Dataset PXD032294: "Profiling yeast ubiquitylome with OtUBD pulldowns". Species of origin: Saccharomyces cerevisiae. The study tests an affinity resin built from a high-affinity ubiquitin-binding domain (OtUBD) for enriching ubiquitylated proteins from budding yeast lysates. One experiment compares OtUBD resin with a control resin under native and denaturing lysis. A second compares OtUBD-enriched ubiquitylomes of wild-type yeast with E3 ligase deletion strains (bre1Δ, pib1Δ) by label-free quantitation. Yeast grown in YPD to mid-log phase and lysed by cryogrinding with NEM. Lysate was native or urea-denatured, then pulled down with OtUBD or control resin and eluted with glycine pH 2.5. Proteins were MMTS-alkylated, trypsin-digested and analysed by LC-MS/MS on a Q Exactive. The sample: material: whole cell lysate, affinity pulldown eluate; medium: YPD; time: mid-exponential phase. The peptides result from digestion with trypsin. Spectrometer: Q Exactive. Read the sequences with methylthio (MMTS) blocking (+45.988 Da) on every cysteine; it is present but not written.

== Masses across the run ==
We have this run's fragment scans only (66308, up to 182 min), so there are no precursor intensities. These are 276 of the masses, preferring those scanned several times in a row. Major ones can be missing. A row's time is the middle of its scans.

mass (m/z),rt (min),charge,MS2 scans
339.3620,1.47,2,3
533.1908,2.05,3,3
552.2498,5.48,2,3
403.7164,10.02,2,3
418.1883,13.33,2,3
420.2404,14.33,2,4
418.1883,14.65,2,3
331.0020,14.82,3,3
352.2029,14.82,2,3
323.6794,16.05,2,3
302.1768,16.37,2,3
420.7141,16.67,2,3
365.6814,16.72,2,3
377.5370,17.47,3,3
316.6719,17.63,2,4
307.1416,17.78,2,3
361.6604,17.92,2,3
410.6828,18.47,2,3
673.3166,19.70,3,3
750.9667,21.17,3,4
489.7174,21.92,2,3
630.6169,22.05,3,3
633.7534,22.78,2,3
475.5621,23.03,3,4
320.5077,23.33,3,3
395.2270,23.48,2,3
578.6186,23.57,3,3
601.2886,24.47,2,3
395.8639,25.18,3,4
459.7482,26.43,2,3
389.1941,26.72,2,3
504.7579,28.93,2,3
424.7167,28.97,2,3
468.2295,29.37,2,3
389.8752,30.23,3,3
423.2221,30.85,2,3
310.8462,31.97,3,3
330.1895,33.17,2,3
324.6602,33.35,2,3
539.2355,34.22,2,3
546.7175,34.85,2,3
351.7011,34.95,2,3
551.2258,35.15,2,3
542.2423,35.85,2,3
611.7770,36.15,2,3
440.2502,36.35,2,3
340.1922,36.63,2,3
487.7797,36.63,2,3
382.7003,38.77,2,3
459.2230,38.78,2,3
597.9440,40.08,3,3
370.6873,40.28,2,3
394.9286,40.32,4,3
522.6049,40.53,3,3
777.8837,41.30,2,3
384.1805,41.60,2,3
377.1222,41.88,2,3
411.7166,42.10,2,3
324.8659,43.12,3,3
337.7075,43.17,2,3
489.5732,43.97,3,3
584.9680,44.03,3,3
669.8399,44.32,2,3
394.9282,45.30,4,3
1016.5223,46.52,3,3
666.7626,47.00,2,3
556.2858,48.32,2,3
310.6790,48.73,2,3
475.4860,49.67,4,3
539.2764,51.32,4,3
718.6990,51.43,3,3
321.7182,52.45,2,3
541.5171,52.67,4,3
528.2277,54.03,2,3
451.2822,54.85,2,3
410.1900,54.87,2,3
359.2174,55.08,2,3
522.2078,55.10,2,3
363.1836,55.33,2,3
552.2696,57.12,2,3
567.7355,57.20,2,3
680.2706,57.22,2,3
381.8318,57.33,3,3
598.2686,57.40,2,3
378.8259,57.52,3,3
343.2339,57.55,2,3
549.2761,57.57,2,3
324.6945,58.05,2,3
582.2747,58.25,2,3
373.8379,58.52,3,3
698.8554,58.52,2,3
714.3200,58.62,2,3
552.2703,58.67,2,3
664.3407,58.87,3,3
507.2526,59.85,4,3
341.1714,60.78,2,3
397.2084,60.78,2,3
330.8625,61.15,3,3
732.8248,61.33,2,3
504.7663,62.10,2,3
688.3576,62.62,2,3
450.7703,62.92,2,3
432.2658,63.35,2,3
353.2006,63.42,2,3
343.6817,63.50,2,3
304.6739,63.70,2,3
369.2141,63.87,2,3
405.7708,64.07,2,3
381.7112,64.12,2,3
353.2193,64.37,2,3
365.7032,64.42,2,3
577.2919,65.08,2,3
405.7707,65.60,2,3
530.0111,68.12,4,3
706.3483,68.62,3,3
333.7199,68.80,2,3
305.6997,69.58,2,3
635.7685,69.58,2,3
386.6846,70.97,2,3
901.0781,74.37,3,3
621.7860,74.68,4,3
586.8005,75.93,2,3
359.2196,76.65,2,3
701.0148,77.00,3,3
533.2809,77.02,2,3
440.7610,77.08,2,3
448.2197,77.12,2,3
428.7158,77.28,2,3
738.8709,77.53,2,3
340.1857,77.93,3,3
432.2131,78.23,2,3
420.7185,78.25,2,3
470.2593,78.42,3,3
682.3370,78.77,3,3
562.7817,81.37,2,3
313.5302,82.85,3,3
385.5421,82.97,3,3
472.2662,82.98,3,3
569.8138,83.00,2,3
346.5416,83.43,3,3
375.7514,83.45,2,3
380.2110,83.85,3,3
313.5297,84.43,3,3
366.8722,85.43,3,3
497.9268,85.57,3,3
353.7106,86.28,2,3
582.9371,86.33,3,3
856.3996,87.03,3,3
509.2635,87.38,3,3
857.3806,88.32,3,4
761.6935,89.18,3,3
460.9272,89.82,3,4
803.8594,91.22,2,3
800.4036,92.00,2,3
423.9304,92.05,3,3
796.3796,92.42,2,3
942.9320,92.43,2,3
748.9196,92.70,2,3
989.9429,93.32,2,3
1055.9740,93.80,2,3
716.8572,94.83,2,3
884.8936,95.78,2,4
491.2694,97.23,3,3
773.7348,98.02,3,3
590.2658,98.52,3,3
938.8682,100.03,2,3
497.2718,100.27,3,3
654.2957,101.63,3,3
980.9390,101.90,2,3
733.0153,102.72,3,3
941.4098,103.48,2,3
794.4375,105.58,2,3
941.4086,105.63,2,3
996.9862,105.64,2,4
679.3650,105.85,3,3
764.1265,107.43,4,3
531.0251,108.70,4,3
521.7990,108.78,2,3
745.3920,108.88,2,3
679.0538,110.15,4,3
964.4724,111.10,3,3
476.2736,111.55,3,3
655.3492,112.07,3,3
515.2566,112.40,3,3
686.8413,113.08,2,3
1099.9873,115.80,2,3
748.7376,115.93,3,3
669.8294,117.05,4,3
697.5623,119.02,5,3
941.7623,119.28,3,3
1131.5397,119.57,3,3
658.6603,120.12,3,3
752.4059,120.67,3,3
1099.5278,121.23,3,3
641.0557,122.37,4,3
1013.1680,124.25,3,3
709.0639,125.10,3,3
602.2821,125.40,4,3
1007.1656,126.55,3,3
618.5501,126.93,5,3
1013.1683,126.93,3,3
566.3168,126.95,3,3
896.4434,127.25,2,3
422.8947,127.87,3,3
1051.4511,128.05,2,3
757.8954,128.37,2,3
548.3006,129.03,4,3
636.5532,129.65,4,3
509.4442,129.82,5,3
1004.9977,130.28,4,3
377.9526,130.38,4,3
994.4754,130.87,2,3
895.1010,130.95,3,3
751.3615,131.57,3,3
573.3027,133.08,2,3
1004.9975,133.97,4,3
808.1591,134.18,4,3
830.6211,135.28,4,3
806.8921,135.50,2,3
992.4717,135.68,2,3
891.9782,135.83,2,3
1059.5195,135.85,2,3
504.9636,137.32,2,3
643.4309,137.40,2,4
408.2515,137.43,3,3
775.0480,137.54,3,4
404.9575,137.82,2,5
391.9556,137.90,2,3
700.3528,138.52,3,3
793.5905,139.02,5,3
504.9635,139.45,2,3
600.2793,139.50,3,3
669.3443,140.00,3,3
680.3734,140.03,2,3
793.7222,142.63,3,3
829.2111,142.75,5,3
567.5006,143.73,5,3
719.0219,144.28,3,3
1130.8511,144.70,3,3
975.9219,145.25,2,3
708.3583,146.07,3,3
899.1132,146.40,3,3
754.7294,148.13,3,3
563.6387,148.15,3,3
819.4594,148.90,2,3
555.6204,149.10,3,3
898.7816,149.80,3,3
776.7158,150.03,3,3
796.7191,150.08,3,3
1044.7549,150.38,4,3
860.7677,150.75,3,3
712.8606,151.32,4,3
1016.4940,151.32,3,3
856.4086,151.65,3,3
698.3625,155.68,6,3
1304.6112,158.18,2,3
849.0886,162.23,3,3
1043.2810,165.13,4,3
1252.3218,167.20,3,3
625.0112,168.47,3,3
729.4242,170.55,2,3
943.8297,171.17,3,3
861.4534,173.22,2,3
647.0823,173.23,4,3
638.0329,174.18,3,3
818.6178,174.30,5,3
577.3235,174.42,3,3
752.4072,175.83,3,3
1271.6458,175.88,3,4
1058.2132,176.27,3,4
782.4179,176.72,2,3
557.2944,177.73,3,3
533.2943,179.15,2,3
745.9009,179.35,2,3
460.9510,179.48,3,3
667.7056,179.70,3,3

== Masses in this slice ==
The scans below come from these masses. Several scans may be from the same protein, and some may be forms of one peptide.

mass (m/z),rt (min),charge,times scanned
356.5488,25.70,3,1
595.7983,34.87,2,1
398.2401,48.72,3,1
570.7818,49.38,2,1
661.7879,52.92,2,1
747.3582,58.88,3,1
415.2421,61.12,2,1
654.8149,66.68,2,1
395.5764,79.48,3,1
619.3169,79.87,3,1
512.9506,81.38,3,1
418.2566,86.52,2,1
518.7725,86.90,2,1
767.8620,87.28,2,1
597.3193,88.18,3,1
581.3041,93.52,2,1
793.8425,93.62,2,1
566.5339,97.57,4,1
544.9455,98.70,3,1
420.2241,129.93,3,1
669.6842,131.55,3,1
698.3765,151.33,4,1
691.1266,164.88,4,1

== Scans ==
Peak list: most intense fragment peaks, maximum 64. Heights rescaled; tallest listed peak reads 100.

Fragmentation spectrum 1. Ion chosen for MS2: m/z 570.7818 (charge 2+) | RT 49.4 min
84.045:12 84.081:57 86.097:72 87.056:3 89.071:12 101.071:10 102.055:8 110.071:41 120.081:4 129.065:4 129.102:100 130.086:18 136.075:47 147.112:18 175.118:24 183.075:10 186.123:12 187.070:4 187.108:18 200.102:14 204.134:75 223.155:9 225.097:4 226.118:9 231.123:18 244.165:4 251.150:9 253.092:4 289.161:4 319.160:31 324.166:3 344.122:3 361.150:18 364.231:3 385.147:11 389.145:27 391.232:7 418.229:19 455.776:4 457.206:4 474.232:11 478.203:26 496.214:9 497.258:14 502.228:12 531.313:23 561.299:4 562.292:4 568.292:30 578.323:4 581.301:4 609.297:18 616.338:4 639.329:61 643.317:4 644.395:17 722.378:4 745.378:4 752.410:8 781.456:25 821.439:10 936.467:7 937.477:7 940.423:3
Best hit: [Gln->pyro-Glu]-QNYIAAGQHR
Confidence: 99%
Ion assignments: {"84.045": "a1+", "86.097": "imm. L/I", "87.056": "imm. N", "101.071": "imm. Q", "110.071": "imm. H", "136.075": "imm. Y", "175.118": "y1+", "200.102": "internal AAG", "361.150": "a3+", "389.145": "b3+", "474.232": "a4+", "497.258": "y4+", "502.228": "b4+", "568.292": "y5+", "639.329": "y6+", "752.410": "y7+"}

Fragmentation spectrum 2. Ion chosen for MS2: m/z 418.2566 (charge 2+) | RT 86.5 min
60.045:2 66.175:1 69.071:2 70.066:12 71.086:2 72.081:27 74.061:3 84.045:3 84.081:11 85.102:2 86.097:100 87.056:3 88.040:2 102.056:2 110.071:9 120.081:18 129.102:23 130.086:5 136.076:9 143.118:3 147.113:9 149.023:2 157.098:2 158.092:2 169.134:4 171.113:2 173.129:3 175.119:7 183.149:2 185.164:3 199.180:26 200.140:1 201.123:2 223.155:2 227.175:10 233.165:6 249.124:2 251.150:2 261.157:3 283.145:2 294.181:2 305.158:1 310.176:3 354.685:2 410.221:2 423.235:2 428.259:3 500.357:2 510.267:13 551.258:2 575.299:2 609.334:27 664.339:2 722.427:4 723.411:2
Best hit: LLVSTFR
Confidence: 99%
Ion assignments: {"60.045": "imm. S", "72.081": "imm. V", "74.061": "imm. T", "86.097": "imm. L/I", "120.081": "imm. F", "158.092": "y1-NH3+", "175.119": "y1+", "199.180": "a2+", "227.175": "b2+", "249.124": "internal TF", "305.158": "y2-NH3+", "423.235": "y3+", "510.267": "y4+", "609.334": "y5+"}

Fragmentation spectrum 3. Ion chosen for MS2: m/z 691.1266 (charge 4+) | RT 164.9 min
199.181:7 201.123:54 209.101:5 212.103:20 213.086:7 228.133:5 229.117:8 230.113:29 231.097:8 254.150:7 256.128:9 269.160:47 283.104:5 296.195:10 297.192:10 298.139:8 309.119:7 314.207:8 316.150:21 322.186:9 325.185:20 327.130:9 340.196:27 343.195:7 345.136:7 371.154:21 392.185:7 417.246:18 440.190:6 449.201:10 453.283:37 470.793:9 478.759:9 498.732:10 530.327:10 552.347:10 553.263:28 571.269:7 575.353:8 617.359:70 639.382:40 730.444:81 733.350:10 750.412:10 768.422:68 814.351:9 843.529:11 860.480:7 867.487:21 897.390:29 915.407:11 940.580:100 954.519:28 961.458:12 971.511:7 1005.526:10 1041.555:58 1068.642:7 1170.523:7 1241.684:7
Best hit: AASILSDIVHNWKEEQPLLSLIER
Confidence: 90%
Ion assignments: {"212.103": "b3-H2O+", "230.113": "b3+", "296.195": "internal SIL-H2O", "298.139": "internal LSD-H2O", "314.207": "internal SIL", "316.150": "internal LSD", "325.185": "b4-H2O+", "343.195": "b4+", "417.246": "y3+", "470.793": "y8++", "530.327": "y4+", "617.359": "y5+", "730.444": "y6+", "843.529": "y7+", "940.580": "y8+", "1068.642": "y9+"}

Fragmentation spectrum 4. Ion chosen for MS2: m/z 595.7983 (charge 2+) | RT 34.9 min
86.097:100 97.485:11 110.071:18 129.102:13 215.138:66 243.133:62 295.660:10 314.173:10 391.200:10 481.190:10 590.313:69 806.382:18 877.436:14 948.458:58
Best hit: IEAASEPTASSK
Confidence: 90%
Ion assignments: {"86.097": "imm. L/I", "129.102": "y1-H2O+", "215.138": "a2+", "243.133": "b2+", "295.660": "y6++", "314.173": "b3+", "590.313": "y6+", "806.382": "y8+", "877.436": "y9+", "948.458": "y10+"}

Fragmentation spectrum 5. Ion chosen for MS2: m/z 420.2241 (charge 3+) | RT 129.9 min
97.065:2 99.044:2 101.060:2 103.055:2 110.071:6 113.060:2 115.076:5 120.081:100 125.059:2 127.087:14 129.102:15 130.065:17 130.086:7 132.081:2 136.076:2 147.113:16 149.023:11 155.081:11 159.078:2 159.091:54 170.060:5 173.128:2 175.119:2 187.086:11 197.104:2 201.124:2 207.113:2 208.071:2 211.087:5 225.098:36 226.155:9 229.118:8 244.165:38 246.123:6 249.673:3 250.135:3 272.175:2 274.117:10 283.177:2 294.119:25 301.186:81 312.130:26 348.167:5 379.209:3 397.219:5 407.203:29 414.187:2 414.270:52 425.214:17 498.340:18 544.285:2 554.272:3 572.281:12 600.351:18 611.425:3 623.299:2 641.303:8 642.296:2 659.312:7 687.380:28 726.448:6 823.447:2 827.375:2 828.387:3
Best hit: SHSIFSWLGPK
Confidence: 99%
Ion assignments: {"110.071": "imm. H", "120.081": "imm. F", "127.087": "internal GP-CO", "129.102": "y1-H2O+", "130.086": "y1-NH3+", "147.113": "y1+", "155.081": "internal GP", "159.091": "imm. W", "173.128": "internal SI-CO", "197.104": "a2+", "201.124": "internal SI", "225.098": "b2+", "226.155": "y2-H2O+", "244.165": "y2+", "246.123": "internal SW-CO", "274.117": "internal SW", "283.177": "y3-H2O+", "294.119": "b3-H2O+", "301.186": "y3+", "312.130": "b3+", "397.219": "a4+", "407.203": "b4-H2O+", "414.270": "y4+", "425.214": "b4+", "544.285": "a5+", "554.272": "b5-H2O+", "572.281": "b5+", "600.351": "y5+", "641.303": "b6-H2O+", "659.312": "b6+", "687.380": "y6+", "827.375": "b7-H2O+"}

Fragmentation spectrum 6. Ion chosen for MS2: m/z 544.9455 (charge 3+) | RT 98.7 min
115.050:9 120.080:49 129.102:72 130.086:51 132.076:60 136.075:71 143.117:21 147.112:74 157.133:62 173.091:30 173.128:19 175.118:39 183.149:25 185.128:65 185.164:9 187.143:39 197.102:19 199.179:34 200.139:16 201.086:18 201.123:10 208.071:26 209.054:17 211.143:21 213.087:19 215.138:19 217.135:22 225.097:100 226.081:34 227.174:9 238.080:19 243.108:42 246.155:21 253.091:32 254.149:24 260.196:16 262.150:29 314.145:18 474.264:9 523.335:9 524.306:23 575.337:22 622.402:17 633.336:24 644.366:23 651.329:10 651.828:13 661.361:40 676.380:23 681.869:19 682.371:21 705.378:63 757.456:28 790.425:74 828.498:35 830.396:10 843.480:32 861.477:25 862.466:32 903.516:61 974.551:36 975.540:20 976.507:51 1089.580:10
Best hit: NQAETLDSIHTYLK
Confidence: 99%
Ion assignments: {"129.102": "y1-H2O+", "130.086": "y1-NH3+", "136.075": "imm. Y", "147.112": "y1+", "225.097": "b2-H2O+", "226.081": "b2-NH3+", "243.108": "b2+", "260.196": "y2+", "314.145": "b3+", "524.306": "y4+", "651.828": "y11-NH3++", "661.361": "y5+", "861.477": "y7+", "976.507": "y8+", "1089.580": "y9+"}

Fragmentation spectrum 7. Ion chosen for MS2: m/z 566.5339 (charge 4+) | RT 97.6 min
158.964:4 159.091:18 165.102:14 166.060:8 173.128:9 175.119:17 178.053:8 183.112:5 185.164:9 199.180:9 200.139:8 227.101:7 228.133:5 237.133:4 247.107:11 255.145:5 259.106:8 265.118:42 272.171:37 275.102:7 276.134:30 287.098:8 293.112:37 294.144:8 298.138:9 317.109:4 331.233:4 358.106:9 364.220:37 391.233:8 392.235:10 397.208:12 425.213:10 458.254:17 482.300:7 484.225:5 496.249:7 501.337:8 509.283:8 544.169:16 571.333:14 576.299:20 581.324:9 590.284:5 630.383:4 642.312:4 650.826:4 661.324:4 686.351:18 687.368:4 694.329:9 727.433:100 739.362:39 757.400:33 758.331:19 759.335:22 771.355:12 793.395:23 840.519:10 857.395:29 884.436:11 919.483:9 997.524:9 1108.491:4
Best hit: YVHYHAILGGGDQIYSDNIK
Confidence: 90%
Ion assignments: {"576.299": "y5+", "642.312": "b12++", "739.362": "y6+", "771.355": "b6+", "884.436": "b7+", "997.524": "b8+"}

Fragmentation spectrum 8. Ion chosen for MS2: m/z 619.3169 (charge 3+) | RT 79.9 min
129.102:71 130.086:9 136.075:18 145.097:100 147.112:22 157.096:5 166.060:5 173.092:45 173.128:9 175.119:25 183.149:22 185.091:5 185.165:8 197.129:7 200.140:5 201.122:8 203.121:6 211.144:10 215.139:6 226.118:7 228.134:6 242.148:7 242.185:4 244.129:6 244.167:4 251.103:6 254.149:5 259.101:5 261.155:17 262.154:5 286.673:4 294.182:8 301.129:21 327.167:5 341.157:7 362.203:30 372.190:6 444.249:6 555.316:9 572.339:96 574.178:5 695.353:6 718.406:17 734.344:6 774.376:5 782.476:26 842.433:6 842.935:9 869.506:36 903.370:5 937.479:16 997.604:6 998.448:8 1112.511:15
Best hit: TANNDDDIKSPIPITNK
Confidence: 99%
Ion assignments: {"129.102": "y1-H2O+", "130.086": "y1-NH3+", "145.097": "a2+", "147.112": "y1+", "157.096": "internal SP-CO", "173.092": "b2+", "183.149": "internal PI-CO", "185.091": "internal SP", "197.129": "internal IT-H2O", "211.144": "internal PI", "215.139": "internal IT", "242.185": "internal IK", "244.129": "y2-NH3+", "261.155": "y2+", "286.673": "y5++", "362.203": "y3+", "555.316": "y5-NH3+", "572.339": "y5+", "782.476": "y7+", "842.433": "y15++", "842.935": "y15++ isotope", "869.506": "y8+", "997.604": "y9+"}

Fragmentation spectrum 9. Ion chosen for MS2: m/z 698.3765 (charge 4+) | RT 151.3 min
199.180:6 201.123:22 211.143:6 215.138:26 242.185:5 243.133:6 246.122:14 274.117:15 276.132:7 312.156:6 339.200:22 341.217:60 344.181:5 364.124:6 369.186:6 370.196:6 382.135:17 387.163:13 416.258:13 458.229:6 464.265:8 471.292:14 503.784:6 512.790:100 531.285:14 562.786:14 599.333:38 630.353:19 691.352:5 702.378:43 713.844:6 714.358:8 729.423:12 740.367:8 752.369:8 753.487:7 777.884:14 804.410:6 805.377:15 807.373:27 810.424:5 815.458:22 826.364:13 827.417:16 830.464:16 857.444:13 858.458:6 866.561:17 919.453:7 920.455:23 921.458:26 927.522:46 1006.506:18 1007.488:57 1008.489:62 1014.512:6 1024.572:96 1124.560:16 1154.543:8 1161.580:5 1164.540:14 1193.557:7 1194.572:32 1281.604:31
Best hit: KLELDPNCKEPLQVLPPTVVDQIR
Confidence: 99%
Ion assignments: {"242.185": "b2+", "339.200": "internal PLQ", "341.217": "internal LQV", "416.258": "y3+", "464.265": "y8++", "503.784": "y9-H2O++", "512.790": "y9++", "531.285": "y4+", "599.333": "b5+", "630.353": "y5+", "713.844": "b12++", "729.423": "y6+", "777.884": "b13++", "810.424": "b7+", "827.417": "b14++", "830.464": "y7+", "927.522": "y8+", "1024.572": "y9+"}

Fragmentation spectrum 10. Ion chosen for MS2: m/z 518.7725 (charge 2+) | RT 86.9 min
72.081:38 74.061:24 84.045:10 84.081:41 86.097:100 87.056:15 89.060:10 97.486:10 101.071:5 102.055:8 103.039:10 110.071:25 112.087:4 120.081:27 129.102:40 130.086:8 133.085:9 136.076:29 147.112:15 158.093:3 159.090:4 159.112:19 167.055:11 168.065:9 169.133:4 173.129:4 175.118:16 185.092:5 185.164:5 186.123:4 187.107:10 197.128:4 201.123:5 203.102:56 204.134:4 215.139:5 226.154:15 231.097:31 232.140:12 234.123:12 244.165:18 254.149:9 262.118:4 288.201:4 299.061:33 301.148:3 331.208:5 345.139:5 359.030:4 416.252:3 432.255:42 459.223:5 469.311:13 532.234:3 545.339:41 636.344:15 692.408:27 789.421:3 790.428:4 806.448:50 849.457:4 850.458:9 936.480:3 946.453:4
Best hit: TENFLTVGR
Confidence: 99%
Ion assignments: {"72.081": "imm. V", "74.061": "a1+", "84.045": "imm. E-H2O", "86.097": "imm. L/I", "87.056": "imm. N", "102.055": "imm. E", "112.087": "imm. R-NH3", "120.081": "imm. F", "158.093": "y1-NH3+", "173.129": "internal TV-CO", "175.118": "y1+", "197.128": "internal LT-H2O", "201.123": "internal TV", "203.102": "a2+", "215.139": "internal LT", "231.097": "b2+", "232.140": "y2+", "234.123": "internal NF-CO", "262.118": "internal NF", "331.208": "y3+", "345.139": "b3+", "432.255": "y4+", "545.339": "y5+", "692.408": "y6+", "789.421": "y7-NH3+", "790.428": "y7-NH3+ isotope", "806.448": "y7+"}

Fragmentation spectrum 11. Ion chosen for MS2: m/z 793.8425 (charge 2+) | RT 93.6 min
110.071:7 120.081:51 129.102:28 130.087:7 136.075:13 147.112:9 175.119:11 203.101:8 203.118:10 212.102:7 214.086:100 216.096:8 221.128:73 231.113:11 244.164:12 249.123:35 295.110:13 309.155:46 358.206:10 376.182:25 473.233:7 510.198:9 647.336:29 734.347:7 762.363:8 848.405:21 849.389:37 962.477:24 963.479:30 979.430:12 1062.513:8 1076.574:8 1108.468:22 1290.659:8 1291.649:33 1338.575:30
Best hit: TFTEEMNNFDNPK
Confidence: 99%
Ion assignments: {"120.081": "imm. F", "129.102": "y1-H2O+", "130.087": "y1-NH3+", "147.112": "y1+", "221.128": "a2+", "231.113": "b2-H2O+", "244.164": "y2+", "249.123": "b2+", "358.206": "y3+", "473.233": "y4+", "734.347": "y6+", "979.430": "y8+", "1108.468": "y9+", "1338.575": "y11+"}

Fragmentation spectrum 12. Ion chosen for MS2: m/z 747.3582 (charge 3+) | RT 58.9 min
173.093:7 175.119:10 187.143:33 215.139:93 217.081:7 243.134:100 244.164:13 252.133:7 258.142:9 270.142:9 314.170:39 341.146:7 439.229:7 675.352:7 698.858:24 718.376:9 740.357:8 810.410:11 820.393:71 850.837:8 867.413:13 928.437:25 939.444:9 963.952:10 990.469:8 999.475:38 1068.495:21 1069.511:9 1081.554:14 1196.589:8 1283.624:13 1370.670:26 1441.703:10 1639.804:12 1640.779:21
Against scan 4, this peptide measures about 1049.47 Da heavier. Recurring here: scan 4's b2+ and b3+. Shifted by that mass, divided by the ion's charge: scan 4's y6+ to 1639.804 (y15+ here), y6++ to 820.393 (y15++ here).
Best hit: IEAASEPTASSKEEGSNITYR
Confidence: 99%
Ion assignments: {"173.093": "internal TA", "175.119": "y1+", "215.139": "a2+", "217.081": "internal SE", "243.134": "b2+", "252.133": "internal PTA-H2O", "270.142": "internal PTA", "314.170": "b3+", "439.229": "y3+", "810.410": "y7+", "820.393": "y15++", "928.437": "y17++", "939.444": "y8+", "963.952": "y18++", "990.469": "y19-H2O++", "999.475": "y19++", "1068.495": "y9+", "1196.589": "y10+", "1283.624": "y11+", "1370.670": "y12+", "1441.703": "y13+", "1639.804": "y15+"}

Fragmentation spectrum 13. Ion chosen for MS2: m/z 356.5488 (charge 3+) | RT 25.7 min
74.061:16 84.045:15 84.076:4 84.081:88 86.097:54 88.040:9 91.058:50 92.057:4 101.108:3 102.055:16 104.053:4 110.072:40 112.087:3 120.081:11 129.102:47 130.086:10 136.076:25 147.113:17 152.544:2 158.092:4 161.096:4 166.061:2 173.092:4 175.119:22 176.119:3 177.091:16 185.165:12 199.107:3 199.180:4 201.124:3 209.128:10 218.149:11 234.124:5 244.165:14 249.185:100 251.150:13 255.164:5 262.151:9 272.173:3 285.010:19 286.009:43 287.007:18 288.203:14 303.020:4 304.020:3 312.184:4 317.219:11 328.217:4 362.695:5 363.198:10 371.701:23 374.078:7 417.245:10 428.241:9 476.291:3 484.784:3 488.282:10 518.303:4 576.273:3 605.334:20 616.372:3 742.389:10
Best hit: VLLHSTNRK
Confidence: 99%
Ion assignments: {"74.061": "y1++", "84.081": "imm. K-NH3", "86.097": "imm. L/I", "101.108": "imm. K", "110.072": "imm. H", "112.087": "imm. R-NH3", "129.102": "y1-H2O+", "130.086": "y1-NH3+", "147.113": "y1+", "185.165": "a2+", "362.695": "y6-H2O++", "371.701": "y6++", "428.241": "y7++", "484.784": "y8++", "518.303": "y4+", "605.334": "y5+", "742.389": "y6+"}

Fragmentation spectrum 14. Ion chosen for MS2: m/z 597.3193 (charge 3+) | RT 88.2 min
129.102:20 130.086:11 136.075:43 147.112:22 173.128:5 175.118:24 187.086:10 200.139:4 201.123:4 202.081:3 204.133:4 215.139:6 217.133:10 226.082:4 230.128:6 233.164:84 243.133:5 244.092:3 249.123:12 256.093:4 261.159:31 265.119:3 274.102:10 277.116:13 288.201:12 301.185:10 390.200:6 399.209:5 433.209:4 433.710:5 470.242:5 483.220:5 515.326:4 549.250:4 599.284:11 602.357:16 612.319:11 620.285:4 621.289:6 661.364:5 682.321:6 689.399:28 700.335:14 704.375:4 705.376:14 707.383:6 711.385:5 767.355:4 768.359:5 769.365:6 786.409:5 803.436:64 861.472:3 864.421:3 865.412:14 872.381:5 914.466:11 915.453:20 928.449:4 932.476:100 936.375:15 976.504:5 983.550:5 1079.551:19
Best hit: RNQAETLDSIHTYLK isolated at M+1
Confidence: 85%
Ion assignments: {"129.102": "y1-H2O+", "130.086": "y1-NH3+", "136.075": "imm. Y", "147.112": "y1+", "399.209": "b3+", "470.242": "b4+", "599.284": "b5+", "661.364": "y5+", "682.321": "b6-H2O+", "700.335": "b6+", "861.472": "y7+", "928.449": "b8+", "976.504": "y8+"}

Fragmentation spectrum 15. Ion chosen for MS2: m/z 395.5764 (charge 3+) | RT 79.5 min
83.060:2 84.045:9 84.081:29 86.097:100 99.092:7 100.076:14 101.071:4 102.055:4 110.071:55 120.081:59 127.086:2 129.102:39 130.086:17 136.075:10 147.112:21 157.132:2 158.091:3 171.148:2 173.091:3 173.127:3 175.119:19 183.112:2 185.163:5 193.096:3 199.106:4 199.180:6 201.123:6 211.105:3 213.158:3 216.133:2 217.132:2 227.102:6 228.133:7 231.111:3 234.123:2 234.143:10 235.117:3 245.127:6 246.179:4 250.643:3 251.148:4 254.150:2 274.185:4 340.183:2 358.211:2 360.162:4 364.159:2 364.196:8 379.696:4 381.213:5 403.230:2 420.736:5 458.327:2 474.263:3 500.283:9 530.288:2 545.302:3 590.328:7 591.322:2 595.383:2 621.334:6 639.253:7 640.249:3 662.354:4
Best hit: HPEIIHLVVK
Confidence: 99%
Ion assignments: {"84.045": "imm. E-H2O", "84.081": "imm. K-NH3", "86.097": "imm. L/I", "102.055": "imm. E", "110.071": "imm. H", "129.102": "y1-H2O+", "130.086": "y1-NH3+", "147.112": "y1+", "173.127": "y3++", "235.117": "b2+", "246.179": "y2+", "340.183": "internal PEI", "364.159": "b3+", "364.196": "b6++", "420.736": "b7++", "458.327": "y4+", "590.328": "b5+", "595.383": "y5+"}

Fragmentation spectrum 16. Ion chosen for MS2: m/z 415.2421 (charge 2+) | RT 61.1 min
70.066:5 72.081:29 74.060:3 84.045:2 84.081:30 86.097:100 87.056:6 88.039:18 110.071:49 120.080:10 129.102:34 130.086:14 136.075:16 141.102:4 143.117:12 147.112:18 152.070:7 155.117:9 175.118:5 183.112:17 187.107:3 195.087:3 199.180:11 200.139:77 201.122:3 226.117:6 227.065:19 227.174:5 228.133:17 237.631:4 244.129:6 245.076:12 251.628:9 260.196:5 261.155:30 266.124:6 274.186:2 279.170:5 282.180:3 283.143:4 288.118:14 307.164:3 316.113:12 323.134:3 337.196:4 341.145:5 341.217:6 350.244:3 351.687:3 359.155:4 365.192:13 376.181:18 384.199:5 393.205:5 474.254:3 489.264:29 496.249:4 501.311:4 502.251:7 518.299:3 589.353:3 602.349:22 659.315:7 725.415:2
Best hit: NLILDNK
Confidence: 99%
Ion assignments: {"84.081": "imm. K-NH3", "86.097": "imm. L/I", "87.056": "a1+", "88.039": "imm. D", "129.102": "y1-H2O+", "130.086": "y1-NH3+", "147.112": "y1+", "199.180": "internal LI-CO", "200.139": "a2+", "227.174": "internal LI", "228.133": "b2+", "244.129": "y2-NH3+", "261.155": "y2+", "341.217": "b3+", "359.155": "y3-NH3+", "376.181": "y3+", "489.264": "y4+", "602.349": "y5+"}

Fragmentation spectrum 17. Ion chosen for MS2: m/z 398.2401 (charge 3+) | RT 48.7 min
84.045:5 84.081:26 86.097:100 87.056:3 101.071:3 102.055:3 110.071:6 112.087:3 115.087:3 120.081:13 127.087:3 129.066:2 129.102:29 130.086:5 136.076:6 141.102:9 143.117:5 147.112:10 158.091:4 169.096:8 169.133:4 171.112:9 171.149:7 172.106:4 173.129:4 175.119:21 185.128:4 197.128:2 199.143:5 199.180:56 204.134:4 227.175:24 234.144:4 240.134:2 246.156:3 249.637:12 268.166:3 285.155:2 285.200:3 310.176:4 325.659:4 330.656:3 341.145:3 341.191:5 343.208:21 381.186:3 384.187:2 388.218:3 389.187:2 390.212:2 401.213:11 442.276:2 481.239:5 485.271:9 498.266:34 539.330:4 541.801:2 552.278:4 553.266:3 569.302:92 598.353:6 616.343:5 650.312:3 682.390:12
Best hit: unassigned

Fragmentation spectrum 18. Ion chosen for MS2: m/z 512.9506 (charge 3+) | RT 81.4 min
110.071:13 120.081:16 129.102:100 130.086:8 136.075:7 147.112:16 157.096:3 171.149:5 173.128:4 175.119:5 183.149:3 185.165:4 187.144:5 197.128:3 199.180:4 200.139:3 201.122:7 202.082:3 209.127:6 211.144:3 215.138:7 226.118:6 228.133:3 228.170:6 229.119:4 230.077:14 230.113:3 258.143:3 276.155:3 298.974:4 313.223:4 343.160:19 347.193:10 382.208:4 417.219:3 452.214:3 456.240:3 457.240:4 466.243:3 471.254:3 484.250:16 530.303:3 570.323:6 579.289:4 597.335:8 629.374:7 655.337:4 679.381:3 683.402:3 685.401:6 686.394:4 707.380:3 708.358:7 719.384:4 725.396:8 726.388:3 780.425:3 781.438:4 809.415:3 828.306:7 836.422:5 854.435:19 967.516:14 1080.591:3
Best hit: VKNDLLEQLHAEK
Confidence: 99%
Ion assignments: {"110.071": "imm. H", "129.102": "y1-H2O+", "130.086": "y1-NH3+", "147.112": "y1+", "211.144": "b2-NH3+", "228.170": "b2+", "229.119": "b4++", "258.143": "y2-H2O+", "276.155": "y2+", "343.160": "internal NDL", "347.193": "y3+", "457.240": "b4+", "466.243": "y4-H2O+", "471.254": "internal KNDL", "484.250": "y4+", "570.323": "b5+", "597.335": "y5+", "655.337": "y11++", "683.402": "b6+", "707.380": "y6-H2O+", "708.358": "y6-NH3+", "719.384": "y12++", "725.396": "y6+", "836.422": "y7-H2O+", "854.435": "y7+", "967.516": "y8+", "1080.591": "y9+"}

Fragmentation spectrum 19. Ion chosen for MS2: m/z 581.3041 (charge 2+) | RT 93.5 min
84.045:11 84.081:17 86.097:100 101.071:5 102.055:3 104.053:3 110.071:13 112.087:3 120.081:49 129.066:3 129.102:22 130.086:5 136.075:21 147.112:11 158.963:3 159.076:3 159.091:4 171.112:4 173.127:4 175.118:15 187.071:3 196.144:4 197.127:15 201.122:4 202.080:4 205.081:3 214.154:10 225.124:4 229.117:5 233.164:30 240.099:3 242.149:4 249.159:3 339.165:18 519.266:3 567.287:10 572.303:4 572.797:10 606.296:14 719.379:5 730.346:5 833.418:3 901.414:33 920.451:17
Best hit: QLSNLSSWAR
Confidence: 99%
Ion assignments: {"84.045": "imm. Q-NH3", "86.097": "imm. L/I", "101.071": "a1+", "112.087": "imm. R-NH3", "159.091": "imm. W", "175.118": "y1+", "214.154": "a2+", "225.124": "b2-NH3+", "242.149": "b2+", "519.266": "y4+", "572.303": "precursor-H2O++", "606.296": "y5+", "719.379": "y6+", "833.418": "y7+", "920.451": "y8+"}

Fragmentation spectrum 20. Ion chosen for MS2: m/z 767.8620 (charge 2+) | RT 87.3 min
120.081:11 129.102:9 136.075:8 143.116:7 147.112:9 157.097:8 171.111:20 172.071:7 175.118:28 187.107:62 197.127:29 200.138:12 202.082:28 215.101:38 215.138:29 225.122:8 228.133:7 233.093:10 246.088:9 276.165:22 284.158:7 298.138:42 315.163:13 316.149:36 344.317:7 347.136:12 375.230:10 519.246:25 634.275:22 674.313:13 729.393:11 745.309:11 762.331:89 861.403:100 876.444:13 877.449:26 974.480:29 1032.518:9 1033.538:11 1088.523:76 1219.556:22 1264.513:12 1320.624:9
Best hit: DVTMNLVQDNETR
Confidence: 99%
Ion assignments: {"175.118": "y1+", "187.107": "a2+", "200.138": "internal NL-CO", "215.101": "b2+", "228.133": "internal NL", "233.093": "internal TM", "246.088": "internal MN", "276.165": "y2+", "298.138": "b3-H2O+", "316.149": "b3+", "347.136": "internal TMN", "519.246": "y4+", "634.275": "y5+", "674.313": "b6+", "745.309": "y6-NH3+", "762.331": "y6+", "861.403": "y7+", "974.480": "y8+", "1088.523": "y9+", "1219.556": "y10+", "1320.624": "y11+"}

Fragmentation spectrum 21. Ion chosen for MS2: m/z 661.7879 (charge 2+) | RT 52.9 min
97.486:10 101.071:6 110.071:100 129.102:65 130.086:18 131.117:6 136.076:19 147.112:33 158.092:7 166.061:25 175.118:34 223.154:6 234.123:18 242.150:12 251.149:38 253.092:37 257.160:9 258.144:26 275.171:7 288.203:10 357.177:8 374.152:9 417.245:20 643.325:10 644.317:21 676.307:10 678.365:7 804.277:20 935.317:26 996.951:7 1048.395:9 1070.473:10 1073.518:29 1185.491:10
Best hit: HDSEYGDMIQK
Confidence: 99%
Ion assignments: {"101.071": "imm. Q", "110.071": "imm. H", "129.102": "y1-H2O+", "130.086": "y1-NH3+", "136.076": "imm. Y", "147.112": "y1+", "242.150": "internal IQ", "253.092": "b2+", "257.160": "y2-H2O+", "258.144": "y2-NH3+", "275.171": "y2+", "804.277": "b7+", "935.317": "b8+", "1048.395": "b9+", "1070.473": "y9+", "1185.491": "y10+"}

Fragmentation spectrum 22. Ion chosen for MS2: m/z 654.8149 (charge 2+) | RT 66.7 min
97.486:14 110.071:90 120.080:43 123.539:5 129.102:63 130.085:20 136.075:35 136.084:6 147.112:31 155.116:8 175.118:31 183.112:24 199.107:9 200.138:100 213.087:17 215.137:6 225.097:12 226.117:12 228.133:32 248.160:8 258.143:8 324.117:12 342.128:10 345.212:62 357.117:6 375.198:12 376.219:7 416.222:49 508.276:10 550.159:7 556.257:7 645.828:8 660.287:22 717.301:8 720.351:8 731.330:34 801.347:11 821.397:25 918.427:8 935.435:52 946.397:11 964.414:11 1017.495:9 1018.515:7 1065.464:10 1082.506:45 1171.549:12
Best hit: HSNDSIFYPTK
Confidence: 99%
Ion assignments: {"110.071": "imm. H", "120.080": "imm. F", "129.102": "y1-H2O+", "130.085": "y1-NH3+", "136.075": "imm. Y", "147.112": "y1+", "225.097": "b2+", "248.160": "y2+", "345.212": "y3+", "508.276": "y4+", "801.347": "b7+", "946.397": "b8-H2O+", "964.414": "b8+", "1171.549": "y10+"}

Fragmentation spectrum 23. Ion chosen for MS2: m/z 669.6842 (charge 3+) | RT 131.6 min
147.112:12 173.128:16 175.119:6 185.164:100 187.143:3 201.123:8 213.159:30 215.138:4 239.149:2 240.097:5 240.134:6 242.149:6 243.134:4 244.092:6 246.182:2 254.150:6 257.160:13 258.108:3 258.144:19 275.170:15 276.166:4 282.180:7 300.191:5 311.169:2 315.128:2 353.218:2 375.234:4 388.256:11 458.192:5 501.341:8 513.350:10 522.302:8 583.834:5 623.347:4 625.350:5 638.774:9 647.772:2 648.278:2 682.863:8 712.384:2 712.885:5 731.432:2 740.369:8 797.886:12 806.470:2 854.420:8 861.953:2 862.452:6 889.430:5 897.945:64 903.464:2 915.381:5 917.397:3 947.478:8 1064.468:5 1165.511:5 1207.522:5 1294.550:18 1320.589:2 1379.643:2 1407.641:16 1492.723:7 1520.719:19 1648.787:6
Best hit: LVSLDDDRTNFTELLQK
Confidence: 99%
Ion assignments: {"147.112": "y1+", "173.128": "internal SL-CO", "185.164": "a2+", "201.123": "internal SL", "213.159": "b2+", "215.138": "internal EL-CO", "242.149": "internal LQ", "243.134": "internal EL", "257.160": "y2-H2O+", "258.144": "y2-NH3+", "275.170": "y2+", "282.180": "b3-H2O+", "300.191": "b3+", "388.256": "y3+", "501.341": "y4+", "625.350": "y10++", "682.863": "y11++", "731.432": "y6+", "740.369": "y12++", "797.886": "y13++", "854.420": "y14++", "889.430": "y15-NH3++", "897.945": "y15++", "947.478": "y16++"}

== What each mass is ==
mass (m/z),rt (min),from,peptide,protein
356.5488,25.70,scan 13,VLLHSTNRK,BLM10
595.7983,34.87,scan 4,IEAASEPTASSK,VPS41
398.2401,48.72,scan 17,not assigned,-
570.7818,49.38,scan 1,[Gln->pyro-Glu]-QNYIAAGQHR,IDS2
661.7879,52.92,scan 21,HDSEYGDMIQK,BLM10
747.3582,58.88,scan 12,IEAASEPTASSKEEGSNITYR,VPS41
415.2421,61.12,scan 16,NLILDNK,RKI1
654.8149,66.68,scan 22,HSNDSIFYPTK,TFB2
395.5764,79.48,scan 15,HPEIIHLVVK,BLM10
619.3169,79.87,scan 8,TANNDDDIKSPIPITNK,BLM10
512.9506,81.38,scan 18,VKNDLLEQLHAEK,RKI1
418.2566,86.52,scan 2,LLVSTFR,YLR287C
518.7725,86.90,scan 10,TENFLTVGR,YGR266W
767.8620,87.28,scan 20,DVTMNLVQDNETR,BLM10
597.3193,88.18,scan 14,RNQAETLDSIHTYLK isolated at M+1,YLR287C
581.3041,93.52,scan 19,QLSNLSSWAR,BLM10
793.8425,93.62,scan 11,TFTEEMNNFDNPK,BLM10
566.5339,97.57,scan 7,YVHYHAILGGGDQIYSDNIK,YGR266W
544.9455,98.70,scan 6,NQAETLDSIHTYLK,YLR287C
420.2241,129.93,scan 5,SHSIFSWLGPK,YGR266W
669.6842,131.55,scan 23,LVSLDDDRTNFTELLQK,BLM10
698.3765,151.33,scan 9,KLELDPNCKEPLQVLPPTVVDQIR,TFB2
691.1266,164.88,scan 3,AASILSDIVHNWKEEQPLLSLIER,BLM10

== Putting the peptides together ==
- Scans 2, 6 and 14: 3 peptides of Uncharacterized protein YLR287C (YLR287C, Q05881). These scans cover residues 255-261 and 273-287 of its 355 residues.
- Scans 3, 8, 11, 13, 15, 19, 20, 21 and 23: 9 peptides of Proteasome activator BLM10 (BLM10, P43583). These scans cover residues 2-18, 290-306, 1004-1014, 1264-1272, 1495-1504, 1549-1561, 1613-1625, 2010-2033 and 2085-2094 of its 2143 residues.
- Scans 4 and 12: 2 peptides of Vacuolar protein sorting-associated protein 41 (VPS41, P38959). These scans cover residues 654-674 of its 992 residues.
- Scans 5, 7 and 10: 3 peptides of Uncharacterized protein YGR266W (YGR266W, P53326). These scans cover residues 183-202, 296-304 and 350-360 of its 701 residues.
- Scans 9 and 22: 2 peptides of General transcription and DNA repair factor IIH subunit TFB2 (TFB2, Q02939). These scans cover residues 263-273 and 419-442 of its 513 residues.
- Scans 16 and 18: 2 peptides of Ribose-5-phosphate isomerase (RKI1, Q12189). These scans cover residues 84-90 and 173-185 of its 258 residues.